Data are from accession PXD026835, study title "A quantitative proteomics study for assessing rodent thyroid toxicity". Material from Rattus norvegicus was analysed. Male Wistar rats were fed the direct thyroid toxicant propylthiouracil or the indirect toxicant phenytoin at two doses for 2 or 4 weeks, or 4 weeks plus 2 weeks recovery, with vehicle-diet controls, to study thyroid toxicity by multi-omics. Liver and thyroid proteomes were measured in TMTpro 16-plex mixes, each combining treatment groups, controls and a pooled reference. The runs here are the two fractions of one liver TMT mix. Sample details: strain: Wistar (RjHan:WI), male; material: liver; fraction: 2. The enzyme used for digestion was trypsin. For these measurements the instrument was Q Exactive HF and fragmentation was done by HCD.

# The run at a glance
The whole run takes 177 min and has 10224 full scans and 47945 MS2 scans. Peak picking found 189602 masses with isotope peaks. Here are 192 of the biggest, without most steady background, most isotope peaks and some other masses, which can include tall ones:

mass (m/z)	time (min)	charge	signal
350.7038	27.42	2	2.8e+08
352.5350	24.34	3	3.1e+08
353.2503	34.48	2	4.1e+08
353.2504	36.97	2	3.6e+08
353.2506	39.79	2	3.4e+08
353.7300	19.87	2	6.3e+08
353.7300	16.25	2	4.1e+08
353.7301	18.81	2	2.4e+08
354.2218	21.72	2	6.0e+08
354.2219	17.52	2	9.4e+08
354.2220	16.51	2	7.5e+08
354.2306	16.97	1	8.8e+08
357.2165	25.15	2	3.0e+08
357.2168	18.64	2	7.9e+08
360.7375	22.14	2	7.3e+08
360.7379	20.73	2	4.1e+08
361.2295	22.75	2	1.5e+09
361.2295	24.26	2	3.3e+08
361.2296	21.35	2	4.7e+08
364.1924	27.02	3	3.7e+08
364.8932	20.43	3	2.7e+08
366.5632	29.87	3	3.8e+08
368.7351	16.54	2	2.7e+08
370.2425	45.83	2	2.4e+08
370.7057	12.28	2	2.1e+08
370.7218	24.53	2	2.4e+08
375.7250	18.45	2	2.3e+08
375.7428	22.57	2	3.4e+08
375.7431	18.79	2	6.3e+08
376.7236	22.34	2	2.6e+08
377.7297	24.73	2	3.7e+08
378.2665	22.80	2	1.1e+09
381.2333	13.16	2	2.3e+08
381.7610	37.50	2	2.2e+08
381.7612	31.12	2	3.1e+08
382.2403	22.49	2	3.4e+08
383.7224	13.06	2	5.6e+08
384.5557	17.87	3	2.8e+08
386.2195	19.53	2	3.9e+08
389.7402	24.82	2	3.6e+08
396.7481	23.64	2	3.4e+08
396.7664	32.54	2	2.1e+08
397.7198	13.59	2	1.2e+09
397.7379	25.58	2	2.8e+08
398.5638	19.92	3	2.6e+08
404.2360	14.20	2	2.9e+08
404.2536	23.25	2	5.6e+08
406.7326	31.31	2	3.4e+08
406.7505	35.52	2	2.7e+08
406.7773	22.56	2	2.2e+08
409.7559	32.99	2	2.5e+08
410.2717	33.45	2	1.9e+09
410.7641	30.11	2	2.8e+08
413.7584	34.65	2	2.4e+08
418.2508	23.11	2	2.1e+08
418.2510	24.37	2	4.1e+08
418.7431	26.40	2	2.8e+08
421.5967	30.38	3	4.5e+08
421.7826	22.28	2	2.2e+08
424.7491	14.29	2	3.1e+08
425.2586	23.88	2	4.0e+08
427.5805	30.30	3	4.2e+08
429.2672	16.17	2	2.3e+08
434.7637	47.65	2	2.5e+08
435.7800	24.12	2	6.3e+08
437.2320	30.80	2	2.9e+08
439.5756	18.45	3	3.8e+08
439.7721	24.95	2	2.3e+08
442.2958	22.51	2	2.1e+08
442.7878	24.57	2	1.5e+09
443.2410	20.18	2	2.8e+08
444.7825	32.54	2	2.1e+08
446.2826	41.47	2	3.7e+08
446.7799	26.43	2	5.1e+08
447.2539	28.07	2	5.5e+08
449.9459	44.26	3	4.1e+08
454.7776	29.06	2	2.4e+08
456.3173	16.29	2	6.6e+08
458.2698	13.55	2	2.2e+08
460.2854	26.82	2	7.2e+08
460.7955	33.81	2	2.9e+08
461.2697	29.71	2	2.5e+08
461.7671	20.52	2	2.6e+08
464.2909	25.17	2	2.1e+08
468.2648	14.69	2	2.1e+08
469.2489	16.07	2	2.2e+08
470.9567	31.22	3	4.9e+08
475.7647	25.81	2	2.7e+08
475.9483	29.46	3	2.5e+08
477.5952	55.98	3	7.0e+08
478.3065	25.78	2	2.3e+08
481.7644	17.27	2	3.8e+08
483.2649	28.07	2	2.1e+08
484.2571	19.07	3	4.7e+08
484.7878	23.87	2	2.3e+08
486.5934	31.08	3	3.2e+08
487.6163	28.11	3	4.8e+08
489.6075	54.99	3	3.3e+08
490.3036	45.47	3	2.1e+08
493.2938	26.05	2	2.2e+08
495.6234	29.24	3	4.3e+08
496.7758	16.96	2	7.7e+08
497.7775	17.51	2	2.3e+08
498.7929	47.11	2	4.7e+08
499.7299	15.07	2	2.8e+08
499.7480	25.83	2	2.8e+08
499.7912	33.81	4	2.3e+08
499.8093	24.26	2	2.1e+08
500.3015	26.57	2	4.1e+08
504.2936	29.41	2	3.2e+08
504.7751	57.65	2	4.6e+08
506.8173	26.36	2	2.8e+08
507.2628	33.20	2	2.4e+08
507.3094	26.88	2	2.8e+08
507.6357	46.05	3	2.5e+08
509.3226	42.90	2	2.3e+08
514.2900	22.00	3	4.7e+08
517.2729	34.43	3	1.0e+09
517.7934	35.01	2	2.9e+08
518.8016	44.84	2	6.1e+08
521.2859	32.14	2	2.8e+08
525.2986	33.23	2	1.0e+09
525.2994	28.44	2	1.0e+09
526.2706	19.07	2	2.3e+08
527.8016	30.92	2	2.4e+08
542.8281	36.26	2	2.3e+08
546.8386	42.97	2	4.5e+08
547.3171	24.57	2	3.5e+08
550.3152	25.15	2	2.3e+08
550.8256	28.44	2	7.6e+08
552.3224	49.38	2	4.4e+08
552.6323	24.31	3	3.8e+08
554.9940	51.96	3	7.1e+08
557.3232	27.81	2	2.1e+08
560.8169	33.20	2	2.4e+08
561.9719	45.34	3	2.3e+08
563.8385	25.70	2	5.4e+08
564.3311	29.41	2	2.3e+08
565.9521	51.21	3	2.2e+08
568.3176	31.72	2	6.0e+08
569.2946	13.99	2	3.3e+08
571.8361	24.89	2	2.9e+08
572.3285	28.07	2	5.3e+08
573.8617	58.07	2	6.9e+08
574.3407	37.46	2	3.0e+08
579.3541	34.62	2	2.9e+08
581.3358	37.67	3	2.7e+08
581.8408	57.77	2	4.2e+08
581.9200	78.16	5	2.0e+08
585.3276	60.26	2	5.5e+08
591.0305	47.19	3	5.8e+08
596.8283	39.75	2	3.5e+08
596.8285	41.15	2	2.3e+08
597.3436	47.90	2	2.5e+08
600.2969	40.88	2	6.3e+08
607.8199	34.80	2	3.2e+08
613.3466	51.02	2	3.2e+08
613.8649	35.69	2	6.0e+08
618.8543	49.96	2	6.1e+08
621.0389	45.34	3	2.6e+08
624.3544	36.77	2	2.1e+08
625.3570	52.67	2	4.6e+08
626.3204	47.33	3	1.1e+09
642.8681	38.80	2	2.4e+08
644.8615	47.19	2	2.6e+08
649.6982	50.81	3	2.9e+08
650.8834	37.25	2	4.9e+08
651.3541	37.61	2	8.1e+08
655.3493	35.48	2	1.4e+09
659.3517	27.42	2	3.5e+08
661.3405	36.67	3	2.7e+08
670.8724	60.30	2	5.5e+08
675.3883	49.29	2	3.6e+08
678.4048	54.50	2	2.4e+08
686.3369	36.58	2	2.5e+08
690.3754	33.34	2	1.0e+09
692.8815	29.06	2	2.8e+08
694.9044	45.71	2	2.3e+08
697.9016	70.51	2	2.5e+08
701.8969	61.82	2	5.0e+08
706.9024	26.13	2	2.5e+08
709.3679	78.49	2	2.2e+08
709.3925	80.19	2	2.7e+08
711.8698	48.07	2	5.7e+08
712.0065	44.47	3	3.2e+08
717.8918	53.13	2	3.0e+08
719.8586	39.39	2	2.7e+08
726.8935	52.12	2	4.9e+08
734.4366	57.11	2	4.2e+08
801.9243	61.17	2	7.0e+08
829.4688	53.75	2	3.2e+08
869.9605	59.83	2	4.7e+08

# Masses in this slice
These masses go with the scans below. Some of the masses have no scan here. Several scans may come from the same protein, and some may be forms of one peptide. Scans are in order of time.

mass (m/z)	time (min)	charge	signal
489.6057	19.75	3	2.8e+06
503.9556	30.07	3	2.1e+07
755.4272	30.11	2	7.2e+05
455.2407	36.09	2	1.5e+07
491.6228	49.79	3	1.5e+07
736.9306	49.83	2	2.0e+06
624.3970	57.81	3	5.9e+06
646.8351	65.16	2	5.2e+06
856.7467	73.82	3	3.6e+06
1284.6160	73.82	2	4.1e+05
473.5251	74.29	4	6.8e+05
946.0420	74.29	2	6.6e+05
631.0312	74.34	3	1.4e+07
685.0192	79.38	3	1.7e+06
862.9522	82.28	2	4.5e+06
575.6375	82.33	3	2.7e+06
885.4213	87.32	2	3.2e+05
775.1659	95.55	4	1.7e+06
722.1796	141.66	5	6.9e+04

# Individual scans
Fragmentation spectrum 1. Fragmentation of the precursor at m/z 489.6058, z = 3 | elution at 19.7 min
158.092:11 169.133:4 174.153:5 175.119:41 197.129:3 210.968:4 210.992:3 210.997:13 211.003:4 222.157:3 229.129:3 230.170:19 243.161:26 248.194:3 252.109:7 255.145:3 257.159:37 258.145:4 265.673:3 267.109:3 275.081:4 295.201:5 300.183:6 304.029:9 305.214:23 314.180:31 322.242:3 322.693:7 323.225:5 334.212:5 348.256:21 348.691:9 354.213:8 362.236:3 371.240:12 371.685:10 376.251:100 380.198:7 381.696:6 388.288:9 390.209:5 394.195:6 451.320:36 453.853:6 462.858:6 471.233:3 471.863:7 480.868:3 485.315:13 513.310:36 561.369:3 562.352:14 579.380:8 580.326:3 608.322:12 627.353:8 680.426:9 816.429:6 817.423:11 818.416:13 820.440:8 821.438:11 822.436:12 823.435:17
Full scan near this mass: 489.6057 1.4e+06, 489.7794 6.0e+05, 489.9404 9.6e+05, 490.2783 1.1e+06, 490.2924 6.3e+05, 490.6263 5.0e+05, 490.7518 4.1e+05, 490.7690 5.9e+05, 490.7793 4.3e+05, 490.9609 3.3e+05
Suggested sequence: [TMTpro]-AHNC[Carbamidomethyl]TQK[TMTpro]
Certainty: 99%
Assigned peaks: b1 (376.25) | b2 2+ (257.16) | y1 (451.32) | b2 (513.31) | b3 2+ (314.18) | tag ion (305.21) | a1 (348.26) | y4-NH3 (823.44) | y2-NH3 (562.35) | a2 (485.32) | y3 (680.43) | b3 (627.35) | y2 (579.38) | int. HN (252.11) | b4 2+ (394.20) | int. NC[Carbamidomethyl] (275.08) | y2-H2O (561.37)

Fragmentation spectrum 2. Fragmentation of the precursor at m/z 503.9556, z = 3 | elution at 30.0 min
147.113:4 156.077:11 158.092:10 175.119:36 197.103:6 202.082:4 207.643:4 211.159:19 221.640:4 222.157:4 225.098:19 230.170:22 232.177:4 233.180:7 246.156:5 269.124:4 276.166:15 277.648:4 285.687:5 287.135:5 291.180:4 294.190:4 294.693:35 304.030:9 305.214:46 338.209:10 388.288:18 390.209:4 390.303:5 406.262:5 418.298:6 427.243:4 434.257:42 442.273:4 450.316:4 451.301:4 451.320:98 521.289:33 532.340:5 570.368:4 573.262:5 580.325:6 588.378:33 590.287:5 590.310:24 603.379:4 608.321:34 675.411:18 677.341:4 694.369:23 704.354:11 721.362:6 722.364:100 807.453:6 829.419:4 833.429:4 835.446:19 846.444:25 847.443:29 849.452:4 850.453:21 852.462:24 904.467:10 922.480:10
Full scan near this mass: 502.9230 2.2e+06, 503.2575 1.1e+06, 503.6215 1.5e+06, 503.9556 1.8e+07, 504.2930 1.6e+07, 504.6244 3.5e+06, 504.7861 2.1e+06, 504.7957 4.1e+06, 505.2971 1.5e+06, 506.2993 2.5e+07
Suggested sequence: [TMTpro]-ESSNLSHK[TMTpro]
Certainty: 99%
Assigned peaks: b4 (722.36) | y1 (451.32) | tag ion (305.21) | b1 (434.26) | y2 2+ (294.69) | b3 (608.32) | y2 (588.38) | b2 (521.29) | b3-H2O (590.31) | a4 (694.37) | int. SH (225.10) | b5 (835.45) | y3 (675.41) | b4-H2O (704.35) | y3 2+ (338.21) | b6 (922.48) | b6-H2O (904.47) | a3 (580.33) | int. SH-CO (197.10) | a5 (807.45) | a1 (406.26) | y2-H2O (570.37) | int. SN (202.08)

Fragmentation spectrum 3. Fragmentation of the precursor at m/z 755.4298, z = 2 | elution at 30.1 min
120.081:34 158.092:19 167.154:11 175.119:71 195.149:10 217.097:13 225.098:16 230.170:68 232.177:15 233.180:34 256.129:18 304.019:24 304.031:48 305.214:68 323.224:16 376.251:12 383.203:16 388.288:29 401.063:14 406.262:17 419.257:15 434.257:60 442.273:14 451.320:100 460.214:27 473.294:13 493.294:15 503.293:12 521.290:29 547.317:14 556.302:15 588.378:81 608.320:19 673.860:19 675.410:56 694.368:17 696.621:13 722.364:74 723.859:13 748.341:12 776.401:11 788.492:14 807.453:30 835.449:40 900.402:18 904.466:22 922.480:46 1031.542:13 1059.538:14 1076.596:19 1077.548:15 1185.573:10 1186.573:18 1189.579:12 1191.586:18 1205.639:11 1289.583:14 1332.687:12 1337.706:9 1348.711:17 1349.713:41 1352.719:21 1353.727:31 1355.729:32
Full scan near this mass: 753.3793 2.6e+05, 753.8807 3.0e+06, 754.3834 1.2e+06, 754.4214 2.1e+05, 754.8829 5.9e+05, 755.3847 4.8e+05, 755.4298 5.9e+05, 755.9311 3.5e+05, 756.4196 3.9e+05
The same neutral mass as scan 2, in a different charge state and at about the same time. Shared peaks include scan 2's b2, b3, b4, b5, b6, y1, y2 and y3.
Suggested sequence: [TMTpro]-ESSNLSHK[TMTpro]
Certainty: 99%
Assigned peaks: y1 (451.32) | y2 (588.38) | b4 (722.36) | tag ion (305.21) | b1 (434.26) | y3 (675.41) | b6 (922.48) | b5 (835.45) | a5 (807.45) | b2 (521.29) | b6-H2O (904.47) | y7 (1076.60) | b3 (608.32) | a1 (406.26) | a4 (694.37) | a2 (493.29) | y4 (788.49) | b7 (1059.54) | a7 (1031.54)

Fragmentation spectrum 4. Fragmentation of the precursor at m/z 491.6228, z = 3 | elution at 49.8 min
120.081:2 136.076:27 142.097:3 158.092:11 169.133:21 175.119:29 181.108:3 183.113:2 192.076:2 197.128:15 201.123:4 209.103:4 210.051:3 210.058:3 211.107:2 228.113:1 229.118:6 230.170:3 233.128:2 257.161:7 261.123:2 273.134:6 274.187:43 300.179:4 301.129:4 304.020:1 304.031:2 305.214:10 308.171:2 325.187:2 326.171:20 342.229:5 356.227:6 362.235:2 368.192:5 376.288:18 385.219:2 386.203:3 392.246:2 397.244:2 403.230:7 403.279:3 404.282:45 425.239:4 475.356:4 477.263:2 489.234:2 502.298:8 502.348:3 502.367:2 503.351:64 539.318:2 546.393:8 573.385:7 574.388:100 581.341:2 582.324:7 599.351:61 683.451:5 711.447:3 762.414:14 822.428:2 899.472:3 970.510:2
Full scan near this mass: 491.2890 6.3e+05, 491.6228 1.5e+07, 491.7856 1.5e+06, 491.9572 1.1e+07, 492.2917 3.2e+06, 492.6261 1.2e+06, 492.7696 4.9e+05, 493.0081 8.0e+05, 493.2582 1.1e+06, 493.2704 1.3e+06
Suggested sequence: [TMTpro]-VVAHYPVEVR
Certainty: 99%
Assigned peaks: b3 (574.39) | b2 (503.35) | y5 (599.35) | b1 (404.28) | y2 (274.19) | y1 (175.12) | Imm-Y (136.08) | int. PV-CO (169.13) | int. PVE (326.17) | a1 (376.29) | int. PV (197.13) | y6 (762.41) | y1-NH3 (158.09) | tag ion (305.21) | y4 (502.30) | a3 (546.39) | y2-NH3 (257.16) | y5-NH3 (582.32) | y3 (403.23) | int. HY-CO (273.13) | b4 2+ (356.23) | int. VE (229.12) | a4 (683.45) | a2 (475.36) | int. VE-CO (201.12) | y5 2+ (300.18) | int. HY (301.13) | int. AH (209.10) | int. PVEV (425.24) | int. AH-CO (181.11) | b4 (711.45) | y7 (899.47) | y3-NH3 (386.20) | int. YP (261.12) | y8 (970.51) | int. VAH (308.17) | y5-H2O (581.34) | y3-H2O (385.22) | int. YP-CO (233.13) | int. YPVE (489.23) | int. VE-H2O (211.11)

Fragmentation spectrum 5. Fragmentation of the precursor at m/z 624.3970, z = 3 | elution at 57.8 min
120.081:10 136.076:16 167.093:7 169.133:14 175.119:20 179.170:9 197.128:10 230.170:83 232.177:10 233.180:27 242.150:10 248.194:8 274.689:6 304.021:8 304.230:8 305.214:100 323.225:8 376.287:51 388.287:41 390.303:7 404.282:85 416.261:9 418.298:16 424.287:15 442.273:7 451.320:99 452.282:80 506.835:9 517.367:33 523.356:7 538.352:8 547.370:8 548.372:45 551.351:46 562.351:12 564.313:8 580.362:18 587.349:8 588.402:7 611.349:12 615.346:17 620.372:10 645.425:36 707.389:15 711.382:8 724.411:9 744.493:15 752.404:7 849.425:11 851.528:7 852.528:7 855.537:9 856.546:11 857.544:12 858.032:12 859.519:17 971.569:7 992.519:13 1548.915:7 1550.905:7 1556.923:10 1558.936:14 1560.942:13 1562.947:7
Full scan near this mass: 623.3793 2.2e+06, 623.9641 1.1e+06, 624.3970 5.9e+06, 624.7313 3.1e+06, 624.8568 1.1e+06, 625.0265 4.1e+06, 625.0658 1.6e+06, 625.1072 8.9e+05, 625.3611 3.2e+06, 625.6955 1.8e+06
Suggested sequence: [TMTpro]-VLQVDK[TMTpro]EK[TMTpro]
Certainty: 99%
Assigned peaks: tag ion (305.21) | y1 (451.32) | b1 (404.28) | a1 (376.29) | b3 (645.43) | b2 (517.37) | y2 (580.36) | b5 (859.52) | b4 (744.49) | y2-H2O (562.35) | y3 2+ (506.84)

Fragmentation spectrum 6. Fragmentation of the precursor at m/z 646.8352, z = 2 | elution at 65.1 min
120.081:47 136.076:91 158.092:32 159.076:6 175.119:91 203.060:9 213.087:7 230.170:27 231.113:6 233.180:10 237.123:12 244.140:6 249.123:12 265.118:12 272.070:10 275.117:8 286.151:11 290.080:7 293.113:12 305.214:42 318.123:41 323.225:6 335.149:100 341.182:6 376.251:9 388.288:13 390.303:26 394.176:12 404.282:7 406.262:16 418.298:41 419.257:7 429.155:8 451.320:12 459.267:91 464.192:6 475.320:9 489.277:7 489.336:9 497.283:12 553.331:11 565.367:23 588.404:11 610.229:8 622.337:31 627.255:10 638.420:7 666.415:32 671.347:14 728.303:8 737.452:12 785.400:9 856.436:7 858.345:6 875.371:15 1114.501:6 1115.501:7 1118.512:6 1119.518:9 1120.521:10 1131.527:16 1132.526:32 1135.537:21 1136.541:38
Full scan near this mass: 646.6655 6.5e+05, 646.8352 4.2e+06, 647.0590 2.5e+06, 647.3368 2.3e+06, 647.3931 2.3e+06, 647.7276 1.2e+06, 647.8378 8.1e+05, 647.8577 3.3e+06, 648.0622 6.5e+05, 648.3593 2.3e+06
Suggested sequence: [TMTpro]-IFTYEC[Carbamidomethyl]R
Certainty: 99%
Assigned peaks: y2 (335.15) | y1 (175.12) | Imm-Y (136.08) | Imm-F (120.08) | tag ion (305.21) | b1 (418.30) | y2-NH3 (318.12) | b3 (666.42) | y1-NH3 (158.09) | a1 (390.30) | b2 (565.37) | y6 (875.37) | int. FT (249.12) | int. TY-CO (237.12) | int. TY (265.12) | int. YE (293.11) | int. EC[Carbamidomethyl]-H2O (272.07) | y4 (627.26) | y5 (728.30) | y4-NH3 (610.23) | int. EC[Carbamidomethyl] (290.08) | a3 (638.42) | y3 (464.19) | y6-NH3 (858.35) | int. FT-H2O (231.11)

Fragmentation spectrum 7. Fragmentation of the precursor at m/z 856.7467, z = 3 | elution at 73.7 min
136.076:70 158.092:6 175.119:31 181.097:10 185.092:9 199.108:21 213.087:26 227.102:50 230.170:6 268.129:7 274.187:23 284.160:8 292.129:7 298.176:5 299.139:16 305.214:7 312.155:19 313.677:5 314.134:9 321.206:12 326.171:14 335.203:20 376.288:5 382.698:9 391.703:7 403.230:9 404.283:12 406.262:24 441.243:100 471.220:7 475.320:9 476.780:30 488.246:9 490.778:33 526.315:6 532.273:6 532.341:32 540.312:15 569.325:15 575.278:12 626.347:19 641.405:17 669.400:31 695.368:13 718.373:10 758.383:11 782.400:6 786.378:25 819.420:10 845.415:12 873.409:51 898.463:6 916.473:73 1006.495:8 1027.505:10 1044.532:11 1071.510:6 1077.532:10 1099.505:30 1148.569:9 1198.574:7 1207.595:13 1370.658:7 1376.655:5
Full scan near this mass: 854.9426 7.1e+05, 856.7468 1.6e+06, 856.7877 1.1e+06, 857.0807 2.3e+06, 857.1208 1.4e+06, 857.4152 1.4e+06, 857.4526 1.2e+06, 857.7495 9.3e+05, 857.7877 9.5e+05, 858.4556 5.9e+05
Suggested sequence: [TMTpro]-TYGC[Carbamidomethyl]SPEVYYQPTSVEEVR
Certainty: 99%
Assigned peaks: y8 (916.47) | Imm-Y (136.08) | b5 (873.41) | int. PE (227.10) | y1 (175.12) | b7 (1099.51) | b4 (786.38) | b1 (406.26) | y2 (274.19) | int. PT (199.11) | b3 (626.35) | b2 (569.33) | int. PEV (326.17) | y10 (1207.60) | a5 (845.42) | y9 (1044.53) | a4 (758.38) | y6 (718.37) | y7 (819.42) | y9-NH3 (1027.51) | int. PT-H2O (181.10) | int. SP (185.09) | y3 (403.23) | int. SPE (314.13) | tag ion (305.21) | int. YQ (292.13) | y11 (1370.66) | b8 (1198.57) | y8-H2O (898.46) | y4 (532.27) | y1-NH3 (158.09) | a7 (1071.51)
Likely co-fragmented peptide: [TMTpro]-VAGHPDVVINNAAGNFISPSER/3 at m/z 856.79, with b2 (475.32) | y4 (488.25) | b3 (532.34) | y5 (575.28) | b4 (669.40) | y9 (1006.50) | y10 (1077.53) | y11 (1148.57) | y13 (1376.66)

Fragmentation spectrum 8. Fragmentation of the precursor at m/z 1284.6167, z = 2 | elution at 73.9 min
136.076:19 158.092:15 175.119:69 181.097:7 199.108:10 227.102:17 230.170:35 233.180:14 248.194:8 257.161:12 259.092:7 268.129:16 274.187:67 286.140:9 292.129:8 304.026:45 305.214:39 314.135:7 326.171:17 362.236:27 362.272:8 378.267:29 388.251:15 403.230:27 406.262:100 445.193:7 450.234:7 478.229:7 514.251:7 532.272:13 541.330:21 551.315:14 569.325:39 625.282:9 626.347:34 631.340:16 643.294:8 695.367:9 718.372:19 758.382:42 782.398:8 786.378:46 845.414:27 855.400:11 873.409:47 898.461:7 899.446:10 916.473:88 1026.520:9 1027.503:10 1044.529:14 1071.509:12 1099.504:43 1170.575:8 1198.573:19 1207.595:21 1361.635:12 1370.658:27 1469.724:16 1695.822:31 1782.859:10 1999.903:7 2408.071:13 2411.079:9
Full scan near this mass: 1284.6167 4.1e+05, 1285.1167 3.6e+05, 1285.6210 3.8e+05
The same neutral mass as scan 7, at another charge and at about the same time. The peaks in common include scan 7's y2, y3, y4, y6, y8, y9, y10 and y11.
Suggested sequence: [TMTpro]-TYGC[Carbamidomethyl]SPEVYYQPTSVEEVR
Certainty: 99%
Assigned peaks: b1 (406.26) | y8 (916.47) | y1 (175.12) | y2 (274.19) | b5 (873.41) | b4 (786.38) | b7 (1099.50) | a4 (758.38) | tag ion (305.21) | b2 (569.33) | b3 (626.35) | y14 (1695.82) | a1 (378.27) | y11 (1370.66) | y3 (403.23) | a5 (845.41) | y10 (1207.60) | a2 (541.33) | y6 (718.37) | Imm-Y (136.08) | b8 (1198.57) | int. PEV (326.17) | int. PE (227.10) | y12 (1469.72) | y5 (631.34) | int. PTS-H2O (268.13) | y1-NH3 (158.09) | b2-H2O (551.32) | y9 (1044.53) | y4 (532.27) | b9 (1361.64) | a7 (1071.51) | y2-NH3 (257.16) | b5-H2O (855.40) | y8-NH3 (899.45) | y15 (1782.86) | y9-NH3 (1027.50) | int. PT (199.11) | int. PTS (286.14) | y9-H2O (1026.52) | int. YQ (292.13) | a8 (1170.58) | int. PTSVEE (643.29) | y17 (1999.90) | int. SPE (314.14) | int. SVEE (445.19) | y8-H2O (898.46) | y9-NH3 2+ (514.25) | int. PT-H2O (181.10) | int. EE (259.09)

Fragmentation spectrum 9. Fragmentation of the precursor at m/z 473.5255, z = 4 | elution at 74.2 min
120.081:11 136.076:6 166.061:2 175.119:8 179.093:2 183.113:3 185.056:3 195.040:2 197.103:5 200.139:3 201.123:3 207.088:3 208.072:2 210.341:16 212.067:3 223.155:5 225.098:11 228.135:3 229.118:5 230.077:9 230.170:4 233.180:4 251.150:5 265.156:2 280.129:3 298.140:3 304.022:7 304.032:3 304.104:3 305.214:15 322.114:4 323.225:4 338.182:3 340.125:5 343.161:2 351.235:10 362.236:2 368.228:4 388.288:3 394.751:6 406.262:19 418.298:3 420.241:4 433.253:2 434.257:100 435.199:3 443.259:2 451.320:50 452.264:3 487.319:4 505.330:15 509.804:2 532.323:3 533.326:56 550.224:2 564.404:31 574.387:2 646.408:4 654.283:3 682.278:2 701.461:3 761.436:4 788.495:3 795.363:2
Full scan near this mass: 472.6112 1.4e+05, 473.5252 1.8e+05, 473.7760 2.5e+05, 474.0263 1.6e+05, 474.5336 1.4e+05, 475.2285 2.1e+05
Suggested sequence: [TMTpro]-EVLDNLDSHLK[TMTpro]
Certainty: 99%
Assigned peaks: b1 (434.26) | b2 (533.33) | y1 (451.32) | y2 (564.40) | a1 (406.26) | a2 (505.33) | tag ion (305.21) | int. SH (225.10) | y3 2+ (351.24) | int. DN (230.08) | y4 2+ (394.75) | int. LD (229.12) | int. HL (251.15) | int. HL-CO (223.16) | int. DSH (340.13) | int. SH-CO (197.10) | b4 (761.44) | int. DSH-H2O (322.11) | b3 (646.41) | int. SHL (338.18) | y5 2+ (452.26) | y3 (701.46) | int. NL (228.14) | int. NL-CO (200.14) | y4 (788.50) | int. SH-H2O (207.09) | int. LD-CO (201.12) | y5-H2O 2+ (443.26) | int. LDN (343.16)

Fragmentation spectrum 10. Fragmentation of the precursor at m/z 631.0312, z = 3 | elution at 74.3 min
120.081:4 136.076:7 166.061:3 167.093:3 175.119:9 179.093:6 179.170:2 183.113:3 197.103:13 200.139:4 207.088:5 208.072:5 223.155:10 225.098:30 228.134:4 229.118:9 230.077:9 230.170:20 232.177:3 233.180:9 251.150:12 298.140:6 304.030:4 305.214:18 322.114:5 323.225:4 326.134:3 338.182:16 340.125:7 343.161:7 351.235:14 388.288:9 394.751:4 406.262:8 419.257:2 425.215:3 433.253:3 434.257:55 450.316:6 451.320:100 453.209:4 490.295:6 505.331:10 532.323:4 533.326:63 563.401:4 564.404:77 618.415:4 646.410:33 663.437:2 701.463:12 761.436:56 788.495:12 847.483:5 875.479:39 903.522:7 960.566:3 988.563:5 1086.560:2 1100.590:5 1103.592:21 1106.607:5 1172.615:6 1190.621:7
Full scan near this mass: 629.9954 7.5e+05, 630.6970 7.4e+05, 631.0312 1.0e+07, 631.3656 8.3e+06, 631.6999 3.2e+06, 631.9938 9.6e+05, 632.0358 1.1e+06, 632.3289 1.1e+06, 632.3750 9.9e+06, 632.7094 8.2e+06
The same neutral mass as scan 9, in a different charge state and at about the same time. The peaks in common include scan 9's b3, b4, y1, y2, y3, y3 2+, y4 and y4 2+.
Suggested sequence: [TMTpro]-EVLDNLDSHLK[TMTpro]
Certainty: 99%
Assigned peaks: y1 (451.32) | y2 (564.40) | b2 (533.33) | b4 (761.44) | b1 (434.26) | b5 (875.48) | b3 (646.41) | int. SH (225.10) | b7 (1103.59) | tag ion (305.21) | int. SHL (338.18) | y3 2+ (351.24) | int. SH-CO (197.10) | y3 (701.46) | int. HL (251.15) | y4 (788.50) | a2 (505.33) | int. HL-CO (223.16) | int. LD (229.12) | int. DN (230.08) | a1 (406.26) | int. LDN (343.16) | b8 (1190.62) | int. DSH (340.13) | y5 (903.52) | b8-H2O (1172.62) | b6 (988.56) | a5 (847.48) | int. DSH-H2O (322.11) | int. SH-H2O (207.09) | int. NL-CO (200.14) | y4 2+ (394.75) | int. NL (228.13) | a3 (618.42) | int. LDSH (453.21) | a6 (960.57) | b7-NH3 (1086.56)

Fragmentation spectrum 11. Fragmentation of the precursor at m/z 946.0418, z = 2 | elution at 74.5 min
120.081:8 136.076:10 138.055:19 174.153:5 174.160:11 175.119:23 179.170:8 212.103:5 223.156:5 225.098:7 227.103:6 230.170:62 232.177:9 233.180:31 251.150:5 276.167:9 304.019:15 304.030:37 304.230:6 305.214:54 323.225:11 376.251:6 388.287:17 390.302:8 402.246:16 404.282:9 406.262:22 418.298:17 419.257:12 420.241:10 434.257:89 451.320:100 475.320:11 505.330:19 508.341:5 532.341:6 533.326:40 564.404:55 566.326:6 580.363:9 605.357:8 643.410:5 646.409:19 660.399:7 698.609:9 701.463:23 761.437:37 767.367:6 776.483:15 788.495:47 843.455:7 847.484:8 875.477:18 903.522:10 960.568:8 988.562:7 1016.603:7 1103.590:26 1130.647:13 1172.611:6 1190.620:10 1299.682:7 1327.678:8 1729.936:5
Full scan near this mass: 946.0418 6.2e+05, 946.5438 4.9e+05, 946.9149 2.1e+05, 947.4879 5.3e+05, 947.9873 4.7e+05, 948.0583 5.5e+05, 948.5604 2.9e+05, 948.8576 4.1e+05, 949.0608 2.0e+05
The same neutral mass as scan 10, in a different charge state and at about the same time. The peaks in common include scan 10's b6, b7, b8, y1, y2, y3, y4 and y5.
Suggested sequence: [TMTpro]-EVLDNLDSHLK[TMTpro]
Certainty: 99%
Assigned peaks: y1 (451.32) | b1 (434.26) | y2 (564.40) | tag ion (305.21) | y4 (788.50) | b2 (533.33) | b4 (761.44) | b7 (1103.59) | y3 (701.46) | a1 (406.26) | b3 (646.41) | a2 (505.33) | b5 (875.48) | y7 (1130.65) | y5 (903.52) | b8 (1190.62) | b9 (1327.68) | a5 (847.48) | a6 (960.57) | y6 (1016.60) | int. SH (225.10) | b6 (988.56) | a9 (1299.68) | b8-H2O (1172.61) | int. HL-CO (223.16) | int. HL (251.15)

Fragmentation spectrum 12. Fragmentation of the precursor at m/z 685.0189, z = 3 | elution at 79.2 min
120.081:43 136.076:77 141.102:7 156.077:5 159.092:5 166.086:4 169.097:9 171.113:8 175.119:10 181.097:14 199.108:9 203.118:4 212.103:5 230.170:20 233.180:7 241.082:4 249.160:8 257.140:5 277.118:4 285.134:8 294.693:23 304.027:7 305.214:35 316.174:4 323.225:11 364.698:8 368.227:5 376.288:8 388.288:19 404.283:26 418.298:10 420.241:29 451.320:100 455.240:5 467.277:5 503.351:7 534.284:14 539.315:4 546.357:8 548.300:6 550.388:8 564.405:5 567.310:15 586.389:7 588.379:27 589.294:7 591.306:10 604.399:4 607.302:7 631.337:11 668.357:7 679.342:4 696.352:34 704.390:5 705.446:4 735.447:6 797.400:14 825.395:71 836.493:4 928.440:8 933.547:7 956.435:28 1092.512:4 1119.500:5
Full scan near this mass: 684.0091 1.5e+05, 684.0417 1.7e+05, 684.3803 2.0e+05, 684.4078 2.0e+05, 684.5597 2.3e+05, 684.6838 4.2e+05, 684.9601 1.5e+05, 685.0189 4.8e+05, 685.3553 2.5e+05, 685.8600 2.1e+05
Suggested sequence: [TMTpro]-DFEEMYPTFHK[TMTpro] selected as M+1
Certainty: 99%
Assigned peaks: y1 (451.32) | Imm-Y (136.08) | b4 (825.40) | Imm-F (120.08) | tag ion (305.21) | b3 (696.35) | b1 (420.24) | b5 (956.44) | y2 (588.38) | y2 2+ (294.69) | b2 (567.31) | a4 (797.40) | int. PT-H2O (181.10) | int. PT (199.11) | int. PT-CO (171.11) | a5 (928.44) | int. FH (285.13) | y5 (933.55) | a3 (668.36) | y3 (735.45) | int. FH-CO (257.14) | y3 2+ (368.23) | y5 2+ (467.28) | b6 (1119.50) | y4 (836.49) | a2 (539.32) | int. FE (277.12)

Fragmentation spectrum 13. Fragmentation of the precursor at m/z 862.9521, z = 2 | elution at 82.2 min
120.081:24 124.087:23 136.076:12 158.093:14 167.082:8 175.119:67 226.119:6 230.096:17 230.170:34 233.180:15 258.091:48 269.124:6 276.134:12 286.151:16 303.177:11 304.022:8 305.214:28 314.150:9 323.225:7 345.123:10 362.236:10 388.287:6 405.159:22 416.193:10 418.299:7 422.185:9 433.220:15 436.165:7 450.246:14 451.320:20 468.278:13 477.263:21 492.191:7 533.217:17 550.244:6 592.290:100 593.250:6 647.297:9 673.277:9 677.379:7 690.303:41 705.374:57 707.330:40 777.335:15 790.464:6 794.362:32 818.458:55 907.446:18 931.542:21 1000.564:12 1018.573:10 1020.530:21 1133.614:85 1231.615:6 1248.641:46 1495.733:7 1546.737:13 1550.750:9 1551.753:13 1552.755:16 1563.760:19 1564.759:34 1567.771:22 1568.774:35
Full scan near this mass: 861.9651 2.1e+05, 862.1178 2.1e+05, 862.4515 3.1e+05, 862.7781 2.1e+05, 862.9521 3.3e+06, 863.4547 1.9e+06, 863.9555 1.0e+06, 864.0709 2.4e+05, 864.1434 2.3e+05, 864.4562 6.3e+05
Suggested sequence: [TMTpro]-GDDILLSPC[Carbamidomethyl]FQR
Certainty: 99%
Assigned peaks: b3 (592.29) | y9 (1133.61) | y1 (175.12) | b4 (705.37) | b5 (818.46) | int. PC[Carbamidomethyl] (258.09) | y10 (1248.64) | y5-NH3 (690.30) | y5 (707.33) | y6 (794.36) | tag ion (305.21) | Imm-F (120.08) | int. PC[Carbamidomethyl]F (405.16) | b6 (931.54) | b2 (477.26) | y8 (1020.53) | y7 (907.45) | int. PC[Carbamidomethyl]-CO (230.10) | int. PC[Carbamidomethyl]FQ (533.22) | y2-NH3 (286.15) | y6-NH3 (777.34) | y3-NH3 (433.22) | y3 (450.25) | y1-NH3 (158.09) | int. FQ (276.13) | b7-H2O (1000.56) | y2 (303.18) | int. SPC[Carbamidomethyl] (345.12) | b1 (362.24) | b7 (1018.57) | a4 (677.38) | int. C[Carbamidomethyl]FQ (436.17) | int. SPC[Carbamidomethyl]F (492.19) | y10-NH3 (1231.62) | a5 (790.46) | y4-NH3 (593.25)

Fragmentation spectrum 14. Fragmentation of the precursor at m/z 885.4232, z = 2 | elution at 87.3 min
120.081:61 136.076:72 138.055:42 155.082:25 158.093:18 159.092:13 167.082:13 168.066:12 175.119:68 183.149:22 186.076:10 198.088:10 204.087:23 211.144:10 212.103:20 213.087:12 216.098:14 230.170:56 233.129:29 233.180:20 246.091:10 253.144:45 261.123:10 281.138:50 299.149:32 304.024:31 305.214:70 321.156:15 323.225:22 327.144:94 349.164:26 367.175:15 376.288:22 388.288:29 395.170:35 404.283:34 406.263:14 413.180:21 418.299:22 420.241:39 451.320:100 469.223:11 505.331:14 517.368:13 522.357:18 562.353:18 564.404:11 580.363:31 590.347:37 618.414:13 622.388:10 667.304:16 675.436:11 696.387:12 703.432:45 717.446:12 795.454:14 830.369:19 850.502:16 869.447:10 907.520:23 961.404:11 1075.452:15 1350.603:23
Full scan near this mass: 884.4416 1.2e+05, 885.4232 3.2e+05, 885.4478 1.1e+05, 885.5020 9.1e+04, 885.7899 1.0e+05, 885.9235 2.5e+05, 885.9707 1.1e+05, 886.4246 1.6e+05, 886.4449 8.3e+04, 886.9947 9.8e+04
Suggested sequence: [TMTpro]-DSC[Carbamidomethyl]YMNIIMYR
Certainty: 99%
Assigned peaks: Imm-Y (136.08) | tag ion (305.21) | y1 (175.12) | b1 (420.24) | y10 (1350.60) | b4 (830.37) | y1-NH3 (158.09) | b3 (667.30) | b6 (1075.45) | y2-NH3 (321.16) | y3 (469.22) | b5 (961.40)

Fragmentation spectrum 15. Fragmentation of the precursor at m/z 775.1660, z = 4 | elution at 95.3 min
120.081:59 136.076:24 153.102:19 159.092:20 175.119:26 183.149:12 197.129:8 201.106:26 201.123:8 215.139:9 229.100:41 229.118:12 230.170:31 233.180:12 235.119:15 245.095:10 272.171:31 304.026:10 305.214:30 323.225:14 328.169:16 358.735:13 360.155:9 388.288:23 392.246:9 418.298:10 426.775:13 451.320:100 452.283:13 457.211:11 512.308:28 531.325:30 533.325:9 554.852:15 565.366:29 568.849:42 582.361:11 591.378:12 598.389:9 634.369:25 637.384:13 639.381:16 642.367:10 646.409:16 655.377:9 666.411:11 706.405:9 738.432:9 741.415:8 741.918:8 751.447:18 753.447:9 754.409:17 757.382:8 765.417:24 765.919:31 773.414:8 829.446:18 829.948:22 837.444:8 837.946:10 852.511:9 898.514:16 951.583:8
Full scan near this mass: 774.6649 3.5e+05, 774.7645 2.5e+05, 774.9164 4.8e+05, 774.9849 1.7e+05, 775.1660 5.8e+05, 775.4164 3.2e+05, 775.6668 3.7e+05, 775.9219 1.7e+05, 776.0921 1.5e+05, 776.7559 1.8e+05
Suggested sequence: [TMTpro]-FLWFPHTENVSIIYQDHTNK[TMTpro]
Certainty: 90%
Assigned peaks: y1 (451.32) | Imm-F (120.08) | tag ion (305.21) | b2 (565.37) | Imm-Y (136.08) | Imm-W (159.09) | b3 (751.45) | b4 (898.51) | b1 (452.28) | y3 (666.41)

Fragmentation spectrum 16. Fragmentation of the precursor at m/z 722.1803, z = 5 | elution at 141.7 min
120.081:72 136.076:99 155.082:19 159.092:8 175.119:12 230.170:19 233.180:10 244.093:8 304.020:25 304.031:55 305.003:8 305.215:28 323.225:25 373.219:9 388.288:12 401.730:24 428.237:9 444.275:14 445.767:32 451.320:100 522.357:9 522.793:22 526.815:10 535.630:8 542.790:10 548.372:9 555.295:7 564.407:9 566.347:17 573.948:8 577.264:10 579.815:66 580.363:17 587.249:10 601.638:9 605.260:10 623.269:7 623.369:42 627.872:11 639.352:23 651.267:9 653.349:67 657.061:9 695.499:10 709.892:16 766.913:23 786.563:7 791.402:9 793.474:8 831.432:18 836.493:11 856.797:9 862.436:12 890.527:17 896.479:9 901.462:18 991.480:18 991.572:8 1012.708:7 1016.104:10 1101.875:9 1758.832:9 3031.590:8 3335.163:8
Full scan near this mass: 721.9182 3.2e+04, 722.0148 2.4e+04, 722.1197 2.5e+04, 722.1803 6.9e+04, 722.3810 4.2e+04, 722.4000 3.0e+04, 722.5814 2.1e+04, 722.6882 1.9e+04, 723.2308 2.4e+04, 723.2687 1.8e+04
Suggested sequence: no reliable match

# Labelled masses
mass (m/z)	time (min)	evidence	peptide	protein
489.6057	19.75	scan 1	[TMTpro]-AHNC[Carbamidomethyl]TQK[TMTpro]	Gulo
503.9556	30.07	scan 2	[TMTpro]-ESSNLSHK[TMTpro]	Gulo
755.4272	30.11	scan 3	[TMTpro]-ESSNLSHK[TMTpro]	Gulo
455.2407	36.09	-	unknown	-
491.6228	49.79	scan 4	[TMTpro]-VVAHYPVEVR	Gulo
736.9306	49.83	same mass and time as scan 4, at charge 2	[TMTpro]-VVAHYPVEVR	Gulo
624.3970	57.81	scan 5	[TMTpro]-VLQVDK[TMTpro]EK[TMTpro]	Gulo
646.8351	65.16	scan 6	[TMTpro]-IFTYEC[Carbamidomethyl]R	Gulo
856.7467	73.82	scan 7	[TMTpro]-TYGC[Carbamidomethyl]SPEVYYQPTSVEEVR	Gulo
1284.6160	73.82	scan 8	[TMTpro]-TYGC[Carbamidomethyl]SPEVYYQPTSVEEVR	Gulo
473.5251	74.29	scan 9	[TMTpro]-EVLDNLDSHLK[TMTpro]	Gulo
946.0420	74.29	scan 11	[TMTpro]-EVLDNLDSHLK[TMTpro]	Gulo
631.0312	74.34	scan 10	[TMTpro]-EVLDNLDSHLK[TMTpro]	Gulo
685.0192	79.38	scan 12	[TMTpro]-DFEEMYPTFHK[TMTpro] selected as M+1	Gulo
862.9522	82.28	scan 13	[TMTpro]-GDDILLSPC[Carbamidomethyl]FQR	Gulo
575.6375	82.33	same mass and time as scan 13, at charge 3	[TMTpro]-GDDILLSPC[Carbamidomethyl]FQR	Gulo
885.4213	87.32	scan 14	[TMTpro]-DSC[Carbamidomethyl]YMNIIMYR	Gulo
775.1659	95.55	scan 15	[TMTpro]-FLWFPHTENVSIIYQDHTNK[TMTpro]	Gulo
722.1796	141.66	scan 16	unknown	-

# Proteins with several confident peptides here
- Scans 1, 2, 3, 4, 5, 6, 7, 8, 9, 10, 11, 12, 13, 14 and 15: 11 peptides of L-gulonolactone oxidase (Gulo, P10867). These scans cover residues 16-34, 75-82, 201-211, 218-237, 287-301, 333-342, 346-368 and 399-416 of its 440 residues.